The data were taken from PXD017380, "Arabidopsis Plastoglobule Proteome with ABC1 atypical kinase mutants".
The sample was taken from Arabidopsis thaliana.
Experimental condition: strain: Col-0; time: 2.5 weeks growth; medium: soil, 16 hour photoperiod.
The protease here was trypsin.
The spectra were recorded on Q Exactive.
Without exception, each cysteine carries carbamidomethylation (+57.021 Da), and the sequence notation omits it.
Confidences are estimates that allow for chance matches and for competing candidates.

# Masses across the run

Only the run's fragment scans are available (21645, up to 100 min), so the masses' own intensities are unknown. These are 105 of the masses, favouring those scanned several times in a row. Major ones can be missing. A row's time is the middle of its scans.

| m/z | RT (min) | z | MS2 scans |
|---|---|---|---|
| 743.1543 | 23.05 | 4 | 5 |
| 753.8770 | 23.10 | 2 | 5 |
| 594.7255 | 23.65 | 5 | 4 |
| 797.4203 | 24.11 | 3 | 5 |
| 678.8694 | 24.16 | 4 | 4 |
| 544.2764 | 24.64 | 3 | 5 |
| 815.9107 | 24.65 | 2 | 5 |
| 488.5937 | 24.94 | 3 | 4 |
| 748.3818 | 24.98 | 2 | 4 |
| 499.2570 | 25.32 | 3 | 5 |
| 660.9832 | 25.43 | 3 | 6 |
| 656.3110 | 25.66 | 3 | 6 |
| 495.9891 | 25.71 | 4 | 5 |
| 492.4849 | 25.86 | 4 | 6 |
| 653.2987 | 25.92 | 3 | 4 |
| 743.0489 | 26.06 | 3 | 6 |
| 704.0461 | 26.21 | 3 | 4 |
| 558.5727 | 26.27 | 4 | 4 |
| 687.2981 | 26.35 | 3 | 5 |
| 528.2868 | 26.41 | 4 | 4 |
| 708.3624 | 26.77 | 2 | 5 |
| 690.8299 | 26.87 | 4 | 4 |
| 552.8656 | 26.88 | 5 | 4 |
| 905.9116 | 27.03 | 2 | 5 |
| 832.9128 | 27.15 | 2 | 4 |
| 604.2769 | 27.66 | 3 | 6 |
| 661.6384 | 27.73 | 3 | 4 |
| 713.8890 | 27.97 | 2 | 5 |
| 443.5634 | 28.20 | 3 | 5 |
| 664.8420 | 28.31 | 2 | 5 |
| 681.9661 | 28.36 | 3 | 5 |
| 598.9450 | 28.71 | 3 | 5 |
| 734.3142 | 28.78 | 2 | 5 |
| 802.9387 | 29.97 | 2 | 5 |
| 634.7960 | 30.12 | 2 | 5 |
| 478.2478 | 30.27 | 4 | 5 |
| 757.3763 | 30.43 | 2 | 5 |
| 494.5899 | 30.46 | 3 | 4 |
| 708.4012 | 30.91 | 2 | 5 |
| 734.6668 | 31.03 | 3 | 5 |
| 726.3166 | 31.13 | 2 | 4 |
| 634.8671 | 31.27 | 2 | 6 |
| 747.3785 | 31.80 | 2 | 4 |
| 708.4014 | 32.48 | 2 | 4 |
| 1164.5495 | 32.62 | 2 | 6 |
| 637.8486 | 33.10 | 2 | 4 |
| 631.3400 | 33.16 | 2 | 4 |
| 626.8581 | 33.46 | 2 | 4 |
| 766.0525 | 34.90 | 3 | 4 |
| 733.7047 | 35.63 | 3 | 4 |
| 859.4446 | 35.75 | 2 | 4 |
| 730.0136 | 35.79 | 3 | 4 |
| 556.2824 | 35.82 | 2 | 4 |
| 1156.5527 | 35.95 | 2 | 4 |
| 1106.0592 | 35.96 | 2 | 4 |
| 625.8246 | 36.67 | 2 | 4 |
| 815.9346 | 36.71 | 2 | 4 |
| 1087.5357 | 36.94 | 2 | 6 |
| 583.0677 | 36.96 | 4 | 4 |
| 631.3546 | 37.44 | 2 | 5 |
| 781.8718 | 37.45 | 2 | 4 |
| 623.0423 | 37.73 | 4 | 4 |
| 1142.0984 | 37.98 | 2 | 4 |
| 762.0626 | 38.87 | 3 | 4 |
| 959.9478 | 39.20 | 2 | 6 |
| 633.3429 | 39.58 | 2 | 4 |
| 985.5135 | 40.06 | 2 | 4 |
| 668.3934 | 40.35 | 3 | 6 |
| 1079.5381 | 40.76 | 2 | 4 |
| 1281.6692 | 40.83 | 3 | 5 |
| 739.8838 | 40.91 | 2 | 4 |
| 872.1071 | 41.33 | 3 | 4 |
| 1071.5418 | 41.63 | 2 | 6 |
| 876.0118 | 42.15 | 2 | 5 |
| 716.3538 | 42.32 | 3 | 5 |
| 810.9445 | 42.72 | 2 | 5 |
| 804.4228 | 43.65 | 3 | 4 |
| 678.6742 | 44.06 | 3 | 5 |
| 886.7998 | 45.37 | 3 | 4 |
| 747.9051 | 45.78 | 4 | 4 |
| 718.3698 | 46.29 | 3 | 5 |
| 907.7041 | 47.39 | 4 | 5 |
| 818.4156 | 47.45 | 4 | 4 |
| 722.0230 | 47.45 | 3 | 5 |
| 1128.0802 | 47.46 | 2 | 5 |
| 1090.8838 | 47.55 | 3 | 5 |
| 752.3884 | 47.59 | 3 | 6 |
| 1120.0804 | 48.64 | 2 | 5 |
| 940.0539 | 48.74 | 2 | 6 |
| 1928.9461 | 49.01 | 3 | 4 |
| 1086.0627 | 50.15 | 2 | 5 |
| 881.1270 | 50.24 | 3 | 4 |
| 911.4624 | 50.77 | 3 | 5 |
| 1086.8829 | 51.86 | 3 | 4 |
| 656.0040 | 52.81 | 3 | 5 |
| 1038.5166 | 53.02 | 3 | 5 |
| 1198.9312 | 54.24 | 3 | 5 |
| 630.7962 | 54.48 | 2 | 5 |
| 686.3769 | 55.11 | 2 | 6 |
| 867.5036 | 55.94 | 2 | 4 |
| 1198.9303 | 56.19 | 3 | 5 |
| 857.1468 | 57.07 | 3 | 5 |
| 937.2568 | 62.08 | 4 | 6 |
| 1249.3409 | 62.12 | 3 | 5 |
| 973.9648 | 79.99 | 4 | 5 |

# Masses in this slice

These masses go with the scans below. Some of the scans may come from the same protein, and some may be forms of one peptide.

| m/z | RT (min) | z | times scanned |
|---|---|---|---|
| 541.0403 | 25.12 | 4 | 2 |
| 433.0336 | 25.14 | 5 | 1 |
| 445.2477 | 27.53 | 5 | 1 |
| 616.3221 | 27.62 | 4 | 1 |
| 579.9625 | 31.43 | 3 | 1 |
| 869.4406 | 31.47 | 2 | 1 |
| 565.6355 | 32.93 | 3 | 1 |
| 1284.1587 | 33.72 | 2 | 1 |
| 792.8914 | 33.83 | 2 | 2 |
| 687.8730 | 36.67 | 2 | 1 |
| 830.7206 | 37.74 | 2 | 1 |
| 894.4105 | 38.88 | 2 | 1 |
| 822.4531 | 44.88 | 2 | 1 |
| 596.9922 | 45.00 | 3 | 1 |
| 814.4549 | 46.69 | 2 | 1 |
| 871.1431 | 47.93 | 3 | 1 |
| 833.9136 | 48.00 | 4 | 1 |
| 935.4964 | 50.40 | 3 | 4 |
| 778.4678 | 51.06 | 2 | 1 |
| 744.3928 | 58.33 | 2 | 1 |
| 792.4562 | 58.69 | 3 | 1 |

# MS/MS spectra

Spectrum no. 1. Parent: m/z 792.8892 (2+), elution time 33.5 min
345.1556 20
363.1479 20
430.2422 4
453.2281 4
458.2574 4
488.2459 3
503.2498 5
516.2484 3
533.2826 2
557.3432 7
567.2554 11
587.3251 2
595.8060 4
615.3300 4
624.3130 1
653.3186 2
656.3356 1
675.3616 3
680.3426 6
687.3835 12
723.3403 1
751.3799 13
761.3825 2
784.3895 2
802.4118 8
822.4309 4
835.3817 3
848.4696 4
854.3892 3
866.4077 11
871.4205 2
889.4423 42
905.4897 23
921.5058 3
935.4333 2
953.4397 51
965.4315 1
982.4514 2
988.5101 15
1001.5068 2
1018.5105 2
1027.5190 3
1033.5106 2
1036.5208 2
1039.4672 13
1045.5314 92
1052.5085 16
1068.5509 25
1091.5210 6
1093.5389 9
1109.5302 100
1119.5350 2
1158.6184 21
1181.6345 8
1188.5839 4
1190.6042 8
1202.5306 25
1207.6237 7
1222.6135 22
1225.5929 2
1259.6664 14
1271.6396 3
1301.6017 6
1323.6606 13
Proposed peptide: FNTIGVSDAISM(ox)GTR
Assignment confidence: very strong
From: Dihydroxy-acid dehydratase, chloroplastic (DHAD, Q9LIR4)
Peak assignments:
y5	567.2554
y6	680.3426
y7	751.3799
y8	866.4077
y9	953.4397
y10	1052.5085
y11	1109.5302
y12	1222.6135
y13	1323.6606
y7-CH4SO	687.3835
y8-CH4SO	802.4118
y9-CH4SO	889.4423
y9-H2O	935.4333
y10-CH4SO	988.5101
y11-CH4SO	1045.5314
y11-H2O	1091.5210
y12-CH4SO	1158.6184
y13-CH4SO	1259.6664
b3-H2O	345.1556
b5-NH3	516.2484
b10-NH3	1001.5068
Apparently also in the isolation window: AGEM(ox)LYGYQPLATR, 2+, precursor 793.39. Ions: y5 557.3432, y7 848.4696, y8 905.4897, y9 1068.5509, y10 1181.6345

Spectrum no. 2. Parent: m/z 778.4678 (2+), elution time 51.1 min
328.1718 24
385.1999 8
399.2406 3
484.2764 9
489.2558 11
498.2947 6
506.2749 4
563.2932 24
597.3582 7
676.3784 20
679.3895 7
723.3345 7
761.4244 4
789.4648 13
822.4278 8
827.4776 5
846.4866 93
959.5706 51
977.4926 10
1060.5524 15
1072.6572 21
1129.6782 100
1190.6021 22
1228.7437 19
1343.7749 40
Proposed peptide: VLDVGLLGLLGW(diox)LR
Assignment confidence: strong
From: Prolycopene isomerase, chloroplastic (CRTISO, Q9M9Y8)
Peak assignments:
y3	506.2749
y4	563.2932
y5	676.3784
y6	789.4648
y7	846.4866
y8	959.5706
y9	1072.6572
y10	1129.6782
y11	1228.7437
y12	1343.7749
b5	484.2764
b6	597.3582

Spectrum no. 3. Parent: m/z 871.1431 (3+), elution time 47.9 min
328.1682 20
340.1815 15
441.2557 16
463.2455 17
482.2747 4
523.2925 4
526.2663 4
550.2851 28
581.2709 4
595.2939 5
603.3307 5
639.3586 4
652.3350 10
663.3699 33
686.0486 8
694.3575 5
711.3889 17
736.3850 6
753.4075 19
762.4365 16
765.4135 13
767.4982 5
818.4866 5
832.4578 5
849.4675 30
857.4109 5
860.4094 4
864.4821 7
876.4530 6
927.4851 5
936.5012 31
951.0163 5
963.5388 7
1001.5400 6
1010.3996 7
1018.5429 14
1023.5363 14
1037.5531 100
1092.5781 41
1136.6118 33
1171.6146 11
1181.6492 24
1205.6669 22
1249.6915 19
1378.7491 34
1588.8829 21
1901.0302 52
Proposed peptide: NGVPVMLPTNPIELVTSSVLSTQSK
Assignment confidence: very strong
From: Protoporphyrinogen oxidase 2, chloroplastic/mitochondrial (PPOX2, Q8S9J1)
Peak assignments:
y4	463.2455
y5	550.2851
y6	663.3699
y7	762.4365
y8	849.4675
y9	936.5012
y10	1037.5531
y11	1136.6118
y12	1249.6915
y13	1378.7491
y15	1588.8829
y18	1901.0302
y18 2+	951.0163
b7	711.3889
b10	1023.5363
b6-NH3	581.2709
b7-NH3	694.3575
int PVM	328.1682
int PVML	441.2557
int PTNPI	523.2925
int PVMLPT	639.3586
int PTNPIE	652.3350

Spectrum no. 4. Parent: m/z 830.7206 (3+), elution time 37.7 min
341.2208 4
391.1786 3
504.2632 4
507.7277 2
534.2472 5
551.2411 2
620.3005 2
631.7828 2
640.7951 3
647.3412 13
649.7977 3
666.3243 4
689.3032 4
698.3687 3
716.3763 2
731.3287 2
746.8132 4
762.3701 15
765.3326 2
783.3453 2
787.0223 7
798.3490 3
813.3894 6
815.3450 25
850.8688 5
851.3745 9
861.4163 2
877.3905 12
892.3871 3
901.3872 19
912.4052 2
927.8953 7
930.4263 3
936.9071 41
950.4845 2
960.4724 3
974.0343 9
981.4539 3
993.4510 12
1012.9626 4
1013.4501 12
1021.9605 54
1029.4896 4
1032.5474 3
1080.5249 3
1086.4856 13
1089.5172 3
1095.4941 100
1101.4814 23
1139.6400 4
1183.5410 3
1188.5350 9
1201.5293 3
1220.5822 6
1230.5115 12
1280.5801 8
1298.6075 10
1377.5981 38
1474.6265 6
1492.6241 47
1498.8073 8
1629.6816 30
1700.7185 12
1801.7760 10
Proposed peptide: no confident match
Some peaks fit a peptide that may have been co-isolated: IWFGIATAHDFESHDDITEER, 3+, precursor 830.39. Ions: b4 504.2632, y7 877.3905, y9 1101.4814, y11 1377.5981, y12 1492.6241, y13 1629.6816, y14 1700.7185

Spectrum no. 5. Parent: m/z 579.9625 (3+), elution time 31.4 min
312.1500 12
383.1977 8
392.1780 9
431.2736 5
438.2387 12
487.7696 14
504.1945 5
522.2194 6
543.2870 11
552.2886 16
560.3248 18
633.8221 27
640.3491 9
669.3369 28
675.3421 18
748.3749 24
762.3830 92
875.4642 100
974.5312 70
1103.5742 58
Proposed peptide: EISAAYEVLSDEQKR
Assignment confidence: very strong
From: hypothetical protein (AT9943_LOCUS5972, A0A7G2E8T0)
Peak assignments:
y3	431.2736
y4	560.3248
y5	675.3421
y6	762.3830
y7	875.4642
y7 2+	438.2387
y8	974.5312
y8 2+	487.7696
y9	1103.5742
y9 2+	552.2886
y10 2+	633.8221
y11 2+	669.3369
y13 2+	748.3749
y4-NH3	543.2870
b4-H2O	383.1977

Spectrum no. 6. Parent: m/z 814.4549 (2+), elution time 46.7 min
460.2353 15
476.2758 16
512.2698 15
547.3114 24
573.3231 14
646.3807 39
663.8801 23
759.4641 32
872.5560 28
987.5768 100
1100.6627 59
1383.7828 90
Proposed peptide: MLGPEIDLIVADITK
Assignment confidence: very strong
From: NAD(P)-binding Rossmann-fold superfamily protein (At4g18810, F4JRN8)
Peak assignments:
y4	476.2758
y5	547.3114
y6	646.3807
y7	759.4641
y8	872.5560
y9	987.5768
y10	1100.6627
y12 2+	663.8801
y13	1383.7828

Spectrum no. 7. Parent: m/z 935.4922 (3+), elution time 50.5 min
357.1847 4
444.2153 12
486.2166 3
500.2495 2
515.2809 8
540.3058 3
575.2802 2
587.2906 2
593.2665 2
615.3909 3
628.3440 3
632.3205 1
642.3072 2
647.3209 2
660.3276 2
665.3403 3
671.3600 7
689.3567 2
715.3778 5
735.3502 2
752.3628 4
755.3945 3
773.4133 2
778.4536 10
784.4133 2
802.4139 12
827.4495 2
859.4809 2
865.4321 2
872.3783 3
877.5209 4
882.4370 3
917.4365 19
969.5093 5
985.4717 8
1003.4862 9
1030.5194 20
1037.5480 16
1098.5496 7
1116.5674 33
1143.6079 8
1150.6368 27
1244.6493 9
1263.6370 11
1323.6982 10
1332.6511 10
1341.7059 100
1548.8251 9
Proposed peptide: NLEEPYGSIFLSIPTILDSSLAPDGR
Assignment confidence: strong
From: Prolycopene isomerase, chloroplastic (CRTISO, Q9M9Y8)
Peak assignments:
y4	444.2153
y6	628.3440
y7	715.3778
y8	802.4139
y9	917.4365
y10	1030.5194
y11	1143.6079
y12	1244.6493
y13	1341.7059
y13 2+	671.3600
b4	486.2166
b9	1003.4862
b11	1263.6370
y13-H2O	1323.6982
b8-H2O	872.3783
b9-H2O	985.4717
b12-H2O	1332.6511
int PTILD	540.3058
Apparently also in the isolation window: TAVATDTILNQQGQNVICVYVAIGQK, 3+, precursor 935.50. Ions: b7 660.3276, y7 778.4536, y8 877.5209, y9 1037.5480, y10 1150.6368, y14 1548.8251

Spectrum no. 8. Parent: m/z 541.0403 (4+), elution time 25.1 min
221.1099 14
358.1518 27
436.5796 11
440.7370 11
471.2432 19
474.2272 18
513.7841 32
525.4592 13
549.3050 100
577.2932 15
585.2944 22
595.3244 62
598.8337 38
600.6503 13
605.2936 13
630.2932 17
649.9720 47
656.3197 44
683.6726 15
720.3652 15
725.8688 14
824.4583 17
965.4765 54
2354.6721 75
Proposed peptide: FSKPYVDQVATTTKPHVDK
Assignment confidence: strong
From: hypothetical protein (AT9943_LOCUS17204, A0A7G2F590)
Peak assignments:
y5	595.3244
y7	824.4583
y9 2+	513.7841
y10 2+	549.3050
y11 2+	598.8337
y13 2+	720.3652
b8	965.4765
b8-H2O 2+	474.2272

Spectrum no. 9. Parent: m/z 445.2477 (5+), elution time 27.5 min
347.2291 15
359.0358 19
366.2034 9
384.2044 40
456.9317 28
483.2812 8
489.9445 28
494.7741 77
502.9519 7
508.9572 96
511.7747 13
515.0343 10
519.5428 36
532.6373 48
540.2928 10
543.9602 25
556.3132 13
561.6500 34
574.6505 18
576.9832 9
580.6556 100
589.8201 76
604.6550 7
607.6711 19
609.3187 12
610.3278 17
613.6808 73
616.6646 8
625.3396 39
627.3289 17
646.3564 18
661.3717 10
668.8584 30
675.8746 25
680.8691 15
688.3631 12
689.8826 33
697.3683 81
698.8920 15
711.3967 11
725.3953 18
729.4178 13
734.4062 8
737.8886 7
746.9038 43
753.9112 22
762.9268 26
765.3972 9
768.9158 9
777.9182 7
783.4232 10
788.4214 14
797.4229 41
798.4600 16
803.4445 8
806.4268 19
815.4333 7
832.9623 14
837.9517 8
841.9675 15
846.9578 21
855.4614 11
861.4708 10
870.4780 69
Proposed peptide: FVHVGSAGVTRPERPGLDLSK
Assignment confidence: very strong
From: NAD(P)-binding Rossmann-fold superfamily protein (At4g18810, F4JRN8)
Peak assignments:
y3	347.2291
y7	729.4178
y12 3+	456.9317
y13 2+	734.4062
y13 3+	489.9445
y14 2+	762.9268
y14 3+	508.9572
y15 2+	798.4600
y15 3+	532.6373
y16 2+	841.9675
y16 3+	561.6500
y17 2+	870.4780
y17 3+	580.6556
y18 3+	613.6808
b3	384.2044
b4	483.2812
b5	540.2928
b6	627.3289
b11 2+	556.3132
y7-H2O	711.3967
y12-H2O 2+	675.8746
y14-H2O 2+	753.9112
y16-H2O 2+	832.9623
y17-H2O 2+	861.4708
b6-H2O	609.3187
b16-H2O 2+	815.4333

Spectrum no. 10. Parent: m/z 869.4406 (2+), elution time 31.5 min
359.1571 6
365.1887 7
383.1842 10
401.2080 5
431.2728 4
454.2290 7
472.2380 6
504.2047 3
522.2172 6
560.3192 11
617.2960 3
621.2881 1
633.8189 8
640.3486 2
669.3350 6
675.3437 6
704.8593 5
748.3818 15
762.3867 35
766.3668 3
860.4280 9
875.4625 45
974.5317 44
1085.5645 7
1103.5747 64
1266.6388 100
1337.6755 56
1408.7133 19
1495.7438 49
The same neutral mass as scan 5, in a different charge state and at about the same time. Shared peaks include that scan's y5, y6, y7, y8, y9, y10 2+, y11 2+ and y13 2+.
Proposed peptide: EISAAYEVLSDEQKR
Assignment confidence: very strong
From: hypothetical protein (AT9943_LOCUS5972, A0A7G2E8T0)
Peak assignments:
y3	431.2728
y4	560.3192
y5	675.3437
y6	762.3867
y7	875.4625
y8	974.5317
y9	1103.5747
y10	1266.6388
y10 2+	633.8189
y11	1337.6755
y11 2+	669.3350
y12	1408.7133
y12 2+	704.8593
y13	1495.7438
y13 2+	748.3818
b4	401.2080
b5	472.2380
y9-H2O	1085.5645
b5-H2O	454.2290
b6-H2O	617.2960
precursor-H2O 2+	860.4280

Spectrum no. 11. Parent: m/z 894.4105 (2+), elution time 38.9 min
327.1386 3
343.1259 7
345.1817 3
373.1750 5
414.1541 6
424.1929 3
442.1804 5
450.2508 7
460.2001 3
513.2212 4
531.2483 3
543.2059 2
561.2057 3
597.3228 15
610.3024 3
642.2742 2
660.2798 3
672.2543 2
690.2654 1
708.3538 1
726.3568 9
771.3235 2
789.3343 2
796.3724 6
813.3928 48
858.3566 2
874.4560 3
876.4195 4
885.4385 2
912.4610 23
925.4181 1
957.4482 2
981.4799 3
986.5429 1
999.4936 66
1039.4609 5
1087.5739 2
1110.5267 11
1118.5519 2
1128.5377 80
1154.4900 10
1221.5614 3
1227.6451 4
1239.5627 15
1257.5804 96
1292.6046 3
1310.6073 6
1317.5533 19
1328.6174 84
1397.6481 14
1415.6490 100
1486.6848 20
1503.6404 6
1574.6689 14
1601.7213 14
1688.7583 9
Proposed peptide: VSDASAEESVSEFFQR
Assignment confidence: very strong
From: Protoporphyrinogen oxidase 2, chloroplastic/mitochondrial (PPOX2, Q8S9J1)
Peak assignments:
y3	450.2508
y4	597.3228
y5	726.3568
y6	813.3928
y7	912.4610
y8	999.4936
y9	1128.5377
y10	1257.5804
y11	1328.6174
y12	1415.6490
y13	1486.6848
y14	1601.7213
y15	1688.7583
b4	373.1750
b5	460.2001
b6	531.2483
b7	660.2798
b8	789.3343
y5-H2O	708.3538
y6-NH3	796.3724
y8-H2O	981.4799
y9-H2O	1110.5267
y10-H2O	1239.5627
y11-H2O	1310.6073
y12-H2O	1397.6481
b6-H2O	513.2212
b7-H2O	642.2742
b8-H2O	771.3235
b9-H2O	858.3566

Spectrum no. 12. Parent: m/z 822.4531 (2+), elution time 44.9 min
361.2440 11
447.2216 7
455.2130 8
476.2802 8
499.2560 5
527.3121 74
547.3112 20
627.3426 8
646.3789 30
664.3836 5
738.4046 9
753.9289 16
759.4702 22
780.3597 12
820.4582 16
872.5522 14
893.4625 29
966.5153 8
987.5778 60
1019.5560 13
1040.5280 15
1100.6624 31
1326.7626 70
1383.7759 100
Against scan 6, the neutral mass is about 16.00 Da heavier. Shared peaks include that scan's y4, y5, y6, y7, y8, y9, y10 and y13.
Proposed peptide: M(ox)LGPEIDLIVADITK
Assignment confidence: very strong
From: NAD(P)-binding Rossmann-fold superfamily protein (At4g18810, F4JRN8)
Peak assignments:
y3	361.2440
y4	476.2802
y5	547.3112
y6	646.3789
y7	759.4702
y8	872.5522
y9	987.5778
y10	1100.6624
y12	1326.7626
y13	1383.7759
int PEID	455.2130

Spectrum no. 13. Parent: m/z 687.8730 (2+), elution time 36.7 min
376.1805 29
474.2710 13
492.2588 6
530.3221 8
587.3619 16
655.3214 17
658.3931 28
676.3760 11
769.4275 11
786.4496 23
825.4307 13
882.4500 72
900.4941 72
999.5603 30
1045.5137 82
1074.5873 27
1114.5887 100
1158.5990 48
Proposed peptide: FLDVNQAIEVAR
Assignment confidence: very strong
From: Chlorophyllide a oxygenase, chloroplastic (CAO, Q9MBA1)
Peak assignments:
y4	474.2710
y5	587.3619
y6	658.3931
y7	786.4496
y8	900.4941
y9	999.5603
y10	1114.5887
y7-NH3	769.4275

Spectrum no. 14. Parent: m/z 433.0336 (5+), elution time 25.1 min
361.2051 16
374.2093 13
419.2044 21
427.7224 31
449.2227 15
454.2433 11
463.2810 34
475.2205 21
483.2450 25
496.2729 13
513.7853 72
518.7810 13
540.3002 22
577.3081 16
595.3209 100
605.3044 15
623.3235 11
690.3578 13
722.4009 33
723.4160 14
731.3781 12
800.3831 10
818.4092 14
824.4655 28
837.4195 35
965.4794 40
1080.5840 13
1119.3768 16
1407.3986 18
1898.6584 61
Same neutral mass as scan 8, at another charge and at about the same time. The peaks in common include scan 8's b8, y5, y7 and y9 2+.
Proposed peptide: FSKPYVDQVATTTKPHVDK
Assignment confidence: very strong
From: hypothetical protein (AT9943_LOCUS17204, A0A7G2F590)
Peak assignments:
y3	361.2051
y5	595.3209
y6	723.4160
y7	824.4655
y9 2+	513.7853
b5	623.3235
b6	722.4009
b7	837.4195
b7 2+	419.2044
b8	965.4794
b8 2+	483.2450
y5-H2O	577.3081
y10-NH3	1080.5840
y10-H2O 2+	540.3002
b5-H2O	605.3044
int PYVD	475.2205

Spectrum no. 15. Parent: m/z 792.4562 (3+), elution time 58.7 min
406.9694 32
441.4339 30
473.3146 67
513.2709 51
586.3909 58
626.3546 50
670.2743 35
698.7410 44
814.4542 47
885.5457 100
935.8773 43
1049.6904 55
Proposed peptide: DGINLLSTLSISYLDAILGAVVK
Assignment confidence: weak
From: hypothetical protein (AT9943_LOCUS5972, A0A7G2E8T0), if the peptide is right
Peak assignments:
y5	473.3146
y6	586.3909
y9	885.5457
b5	513.2709
b6	626.3546

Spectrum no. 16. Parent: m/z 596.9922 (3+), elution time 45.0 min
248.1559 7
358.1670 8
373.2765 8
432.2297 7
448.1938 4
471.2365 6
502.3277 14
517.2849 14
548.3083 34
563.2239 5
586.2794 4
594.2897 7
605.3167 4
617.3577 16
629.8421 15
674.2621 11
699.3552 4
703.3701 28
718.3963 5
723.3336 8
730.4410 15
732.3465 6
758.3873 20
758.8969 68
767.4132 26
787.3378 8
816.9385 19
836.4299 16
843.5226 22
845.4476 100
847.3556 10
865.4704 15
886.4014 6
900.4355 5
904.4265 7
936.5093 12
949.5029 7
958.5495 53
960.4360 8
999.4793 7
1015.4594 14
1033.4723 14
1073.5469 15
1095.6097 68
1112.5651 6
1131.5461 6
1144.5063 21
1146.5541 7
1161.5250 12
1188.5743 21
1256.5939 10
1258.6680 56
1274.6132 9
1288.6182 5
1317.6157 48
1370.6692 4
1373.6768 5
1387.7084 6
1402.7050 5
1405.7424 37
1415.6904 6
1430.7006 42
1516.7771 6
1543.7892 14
Proposed peptide: VGVQFYHDLIDELLK
Assignment confidence: very strong
From: Beta-D-glucopyranosyl abscisate beta-glucosidase (BGLU18, Q9SE50)
Peak assignments:
y3	373.2765
y4	502.3277
y5	617.3577
y6	730.4410
y7	843.5226
y8	958.5495
y9	1095.6097
y9 2+	548.3083
y10	1258.6680
y10 2+	629.8421
y11	1405.7424
y11 2+	703.3701
y12 2+	767.4132
y13 2+	816.9385
y14 2+	845.4476
y11-H2O	1387.7084
y12-NH3	1516.7771
y12-H2O 2+	758.3873
y12-NH3 2+	758.8969
y14-H2O 2+	836.4299
int GVQF	432.2297
int FYHD	563.2239
Apparently also in the isolation window: SAPAFIELDTK, 2+, precursor 596.32. Ions: y5 605.3167, y6 718.3963, y7 865.4704, y8 936.5093

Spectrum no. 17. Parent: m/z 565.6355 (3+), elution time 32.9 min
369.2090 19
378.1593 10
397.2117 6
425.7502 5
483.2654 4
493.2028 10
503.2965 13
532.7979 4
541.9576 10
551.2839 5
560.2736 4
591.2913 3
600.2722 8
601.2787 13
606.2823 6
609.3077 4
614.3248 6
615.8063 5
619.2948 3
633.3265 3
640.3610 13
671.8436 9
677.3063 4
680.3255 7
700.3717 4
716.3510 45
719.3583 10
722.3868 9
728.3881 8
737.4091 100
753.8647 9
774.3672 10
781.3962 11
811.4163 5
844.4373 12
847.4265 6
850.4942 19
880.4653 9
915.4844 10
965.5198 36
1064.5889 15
Proposed peptide: APALDYVDIPHSQIR
Assignment confidence: very strong
From: Dihydrolipoyllysine-residue acetyltransferase component 3 of pyruvate dehydrogenase complex, mitochondrial (At1g54220, Q5M729)
Peak assignments:
y4	503.2965
y5	640.3610
y6	737.4091
y6 2+	369.2090
y7	850.4942
y7 2+	425.7502
y8	965.5198
y8 2+	483.2654
y9	1064.5889
y9 2+	532.7979
y10 2+	614.3248
y11 2+	671.8436
y12 2+	728.3881
y14 3+	541.9576
int PALD	397.2117
int PALDY	560.2736

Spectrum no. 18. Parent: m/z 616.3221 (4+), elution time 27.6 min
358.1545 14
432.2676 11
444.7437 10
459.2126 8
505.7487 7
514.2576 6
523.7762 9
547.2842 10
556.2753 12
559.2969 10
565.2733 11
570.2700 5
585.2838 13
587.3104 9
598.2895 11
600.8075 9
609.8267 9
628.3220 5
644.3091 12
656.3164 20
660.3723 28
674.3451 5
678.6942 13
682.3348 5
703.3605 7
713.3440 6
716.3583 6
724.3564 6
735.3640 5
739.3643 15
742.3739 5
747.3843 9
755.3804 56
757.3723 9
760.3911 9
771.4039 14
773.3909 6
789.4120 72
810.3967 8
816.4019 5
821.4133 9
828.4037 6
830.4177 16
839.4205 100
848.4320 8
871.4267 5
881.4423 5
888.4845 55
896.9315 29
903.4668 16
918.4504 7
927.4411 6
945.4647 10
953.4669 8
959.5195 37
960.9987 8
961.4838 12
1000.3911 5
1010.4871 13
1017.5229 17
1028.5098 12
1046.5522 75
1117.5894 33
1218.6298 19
Proposed peptide: VVTELDKPSSSTTASAVELDREK
Assignment confidence: very strong
From: Chlorophyllide a oxygenase, chloroplastic (CAO, Q9MBA1)
Peak assignments:
y4	547.2842
y5	660.3723
y6	789.4120
y7	888.4845
y7 2+	444.7437
y8	959.5195
y9	1046.5522
y9 2+	523.7762
y10	1117.5894
y10 2+	559.2969
y11	1218.6298
y11 2+	609.8267
y14 2+	747.3843
y16 2+	839.4205
y17 2+	903.4668
y19 2+	1017.5229
y21 3+	755.3804
y6-H2O	771.4039
y16-H2O 2+	830.4177
int TELD	459.2126

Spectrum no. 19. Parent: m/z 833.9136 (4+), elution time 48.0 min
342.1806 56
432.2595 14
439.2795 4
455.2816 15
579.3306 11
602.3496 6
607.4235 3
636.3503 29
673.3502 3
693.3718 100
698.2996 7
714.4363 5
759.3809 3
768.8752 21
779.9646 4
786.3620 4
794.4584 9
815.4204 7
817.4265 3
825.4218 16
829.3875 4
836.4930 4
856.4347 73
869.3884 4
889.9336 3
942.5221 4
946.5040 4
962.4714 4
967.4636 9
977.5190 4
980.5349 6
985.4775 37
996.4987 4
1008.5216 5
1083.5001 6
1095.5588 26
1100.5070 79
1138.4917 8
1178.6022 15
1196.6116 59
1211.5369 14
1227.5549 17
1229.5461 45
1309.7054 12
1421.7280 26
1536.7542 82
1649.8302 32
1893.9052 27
Proposed peptide: NNIIPLVTVFHWDTPQDLEDEYGGFLSGR
Assignment confidence: strong
From: Beta-D-glucopyranosyl abscisate beta-glucosidase (BGLU18, Q9SE50)
Peak assignments:
y4	432.2595
y5	579.3306
y6	636.3503
y7	693.3718
y8	856.4347
y9	985.4775
y10	1100.5070
y11	1229.5461
b3	342.1806
y9-H2O	967.4636
y11-H2O	1211.5369
b14-NH3 2+	817.4265
int PQDLED	698.2996

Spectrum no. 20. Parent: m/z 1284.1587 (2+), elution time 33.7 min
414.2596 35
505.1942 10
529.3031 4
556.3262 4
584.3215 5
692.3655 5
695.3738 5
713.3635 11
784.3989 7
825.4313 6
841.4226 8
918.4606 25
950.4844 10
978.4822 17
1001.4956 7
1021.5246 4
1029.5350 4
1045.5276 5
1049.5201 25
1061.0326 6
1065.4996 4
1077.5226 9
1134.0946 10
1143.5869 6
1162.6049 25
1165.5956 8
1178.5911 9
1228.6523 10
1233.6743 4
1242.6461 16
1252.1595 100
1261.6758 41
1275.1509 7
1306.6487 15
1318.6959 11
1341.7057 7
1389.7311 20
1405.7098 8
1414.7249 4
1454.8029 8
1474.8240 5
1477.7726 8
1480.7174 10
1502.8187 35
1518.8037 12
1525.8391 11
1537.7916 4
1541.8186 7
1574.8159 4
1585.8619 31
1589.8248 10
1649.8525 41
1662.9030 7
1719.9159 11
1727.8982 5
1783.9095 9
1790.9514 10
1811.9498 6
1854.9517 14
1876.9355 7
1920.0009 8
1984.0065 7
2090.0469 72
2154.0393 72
Proposed peptide: LVAYHEAGHALVGALM(ox)PEYDPVAK
Assignment confidence: very strong
From: ATP-dependent zinc metalloprotease FTSH 1, chloroplastic (FTSH1, Q39102) (or a close relative)
Peak assignments:
y5	529.3031
y6	692.3655
y8	918.4606
y9	1065.4996
y10	1178.5911
y12	1306.6487
y13	1405.7098
y14	1518.8037
y15	1589.8248
y17	1783.9095
y18	1854.9517
y19	1984.0065
y20 2+	1061.0326
b5	584.3215
b6	713.3635
b7	784.3989
b8	841.4226
b9	978.4822
b10	1049.5201
b11	1162.6049
b12	1261.6758
b13	1318.6959
b14	1389.7311
b14 2+	695.3738
b15	1502.8187
b16	1649.8525
b16 2+	825.4313
b20	2154.0393
b20 2+	1077.5226
y9-CH4SO	1001.4956
y12-CH4SO	1242.6461
y13-CH4SO	1341.7057
y14-CH4SO	1454.8029
y15-CH4SO	1525.8391
y16-CH4SO	1662.9030
y17-CH4SO	1719.9159
y18-CH4SO	1790.9514
y19-CH4SO	1920.0009
b16-CH4SO	1585.8619
b18-CH4SO	1811.9498
b20-CH4SO	2090.0469
a5	556.3262
a9	950.4844
a10	1021.5246
a12	1233.6743
a15	1474.8240
precursor-CH4SO 2+	1252.1595
precursor-H2O 2+	1275.1509
int PEYD	505.1942

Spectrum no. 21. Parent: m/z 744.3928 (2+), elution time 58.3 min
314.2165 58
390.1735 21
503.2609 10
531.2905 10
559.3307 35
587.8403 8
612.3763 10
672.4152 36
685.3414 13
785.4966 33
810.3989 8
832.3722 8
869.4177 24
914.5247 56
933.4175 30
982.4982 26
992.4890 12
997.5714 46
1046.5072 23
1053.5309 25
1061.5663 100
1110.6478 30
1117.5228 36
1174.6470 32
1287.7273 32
Proposed peptide: ESPLM(ox)EEVVLVAR
Assignment confidence: weak
From: Inorganic pyrophosphatase TTM1 (TTM1, Q9C9B9), if the peptide is right
Peak assignments:
y7	785.4966
y8	914.5247
y9	1061.5663
y9 2+	531.2905
y10	1174.6470
y10 2+	587.8403
y9-CH4SO	997.5714
int LM(ox)E	390.1735

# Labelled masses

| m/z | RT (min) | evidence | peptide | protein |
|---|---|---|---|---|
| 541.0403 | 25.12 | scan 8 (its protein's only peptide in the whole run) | FSKPYVDQVATTTKPHVDK | hypothetical protein (A0A7G2F590) (rests on one peptide) |
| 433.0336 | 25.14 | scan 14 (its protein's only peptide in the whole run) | FSKPYVDQVATTTKPHVDK | hypothetical protein (A0A7G2F590) (rests on one peptide) |
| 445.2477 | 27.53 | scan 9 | FVHVGSAGVTRPERPGLDLSK | NAD(P)-binding Rossmann-fold superfamily protein (F4JRN8) |
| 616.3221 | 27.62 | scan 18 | VVTELDKPSSSTTASAVELDREK | CAO |
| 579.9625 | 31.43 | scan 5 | EISAAYEVLSDEQKR | hypothetical protein (A0A7G2E8T0) |
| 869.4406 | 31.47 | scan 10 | EISAAYEVLSDEQKR | hypothetical protein (A0A7G2E8T0) |
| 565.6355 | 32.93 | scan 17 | APALDYVDIPHSQIR | At1g54220 |
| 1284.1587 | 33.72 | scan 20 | LVAYHEAGHALVGALM(ox)PEYDPVAK | FTSH1 (or a close relative) |
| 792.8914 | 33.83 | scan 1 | FNTIGVSDAISM(ox)GTR | DHAD |
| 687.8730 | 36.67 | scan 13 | FLDVNQAIEVAR | CAO |
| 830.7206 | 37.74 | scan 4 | no label | - |
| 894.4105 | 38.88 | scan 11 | VSDASAEESVSEFFQR | PPOX2 |
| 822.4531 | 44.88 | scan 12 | M(ox)LGPEIDLIVADITK | NAD(P)-binding Rossmann-fold superfamily protein (F4JRN8) |
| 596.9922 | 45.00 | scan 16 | VGVQFYHDLIDELLK | BGLU18 |
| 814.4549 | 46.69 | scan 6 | MLGPEIDLIVADITK | NAD(P)-binding Rossmann-fold superfamily protein (F4JRN8) |
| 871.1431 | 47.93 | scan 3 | NGVPVMLPTNPIELVTSSVLSTQSK | PPOX2 |
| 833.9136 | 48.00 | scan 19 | NNIIPLVTVFHWDTPQDLEDEYGGFLSGR | BGLU18 |
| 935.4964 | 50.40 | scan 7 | NLEEPYGSIFLSIPTILDSSLAPDGR | CRTISO |
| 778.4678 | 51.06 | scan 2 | VLDVGLLGLLGW(diox)LR | CRTISO |
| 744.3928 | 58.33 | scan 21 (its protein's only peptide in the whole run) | ESPLM(ox)EEVVLVAR (uncertain) | TTM1, if the peptide is right (rests on one peptide) |
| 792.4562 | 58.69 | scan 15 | DGINLLSTLSISYLDAILGAVVK (uncertain) | hypothetical protein (A0A7G2E8T0), if the peptide is right |

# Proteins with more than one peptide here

- Scans 2 and 7: 2 peptides of Prolycopene isomerase, chloroplastic (CRTISO, Q9M9Y8). These scans cover residues 420-445 and 579-592 of its 595 residues.
- Scans 3 and 11: 2 peptides of Protoporphyrinogen oxidase 2, chloroplastic/mitochondrial (PPOX2, Q8S9J1). These scans cover residues 106-130 and 147-162 of its 508 residues.
- Scans 6, 9 and 12: 2 peptides of NAD(P)-binding Rossmann-fold superfamily protein (At4g18810, F4JRN8). These scans cover residues 162-176 and 443-463 of its 627 residues.
- Scans 13 and 18: 2 peptides of Chlorophyllide a oxygenase, chloroplastic (CAO, Q9MBA1). These scans cover residues 74-85 and 174-196 of its 536 residues.
- Scans 16 and 19: 2 peptides of Beta-D-glucopyranosyl abscisate beta-glucosidase (BGLU18, Q9SE50). These scans cover residues 136-179 of its 528 residues.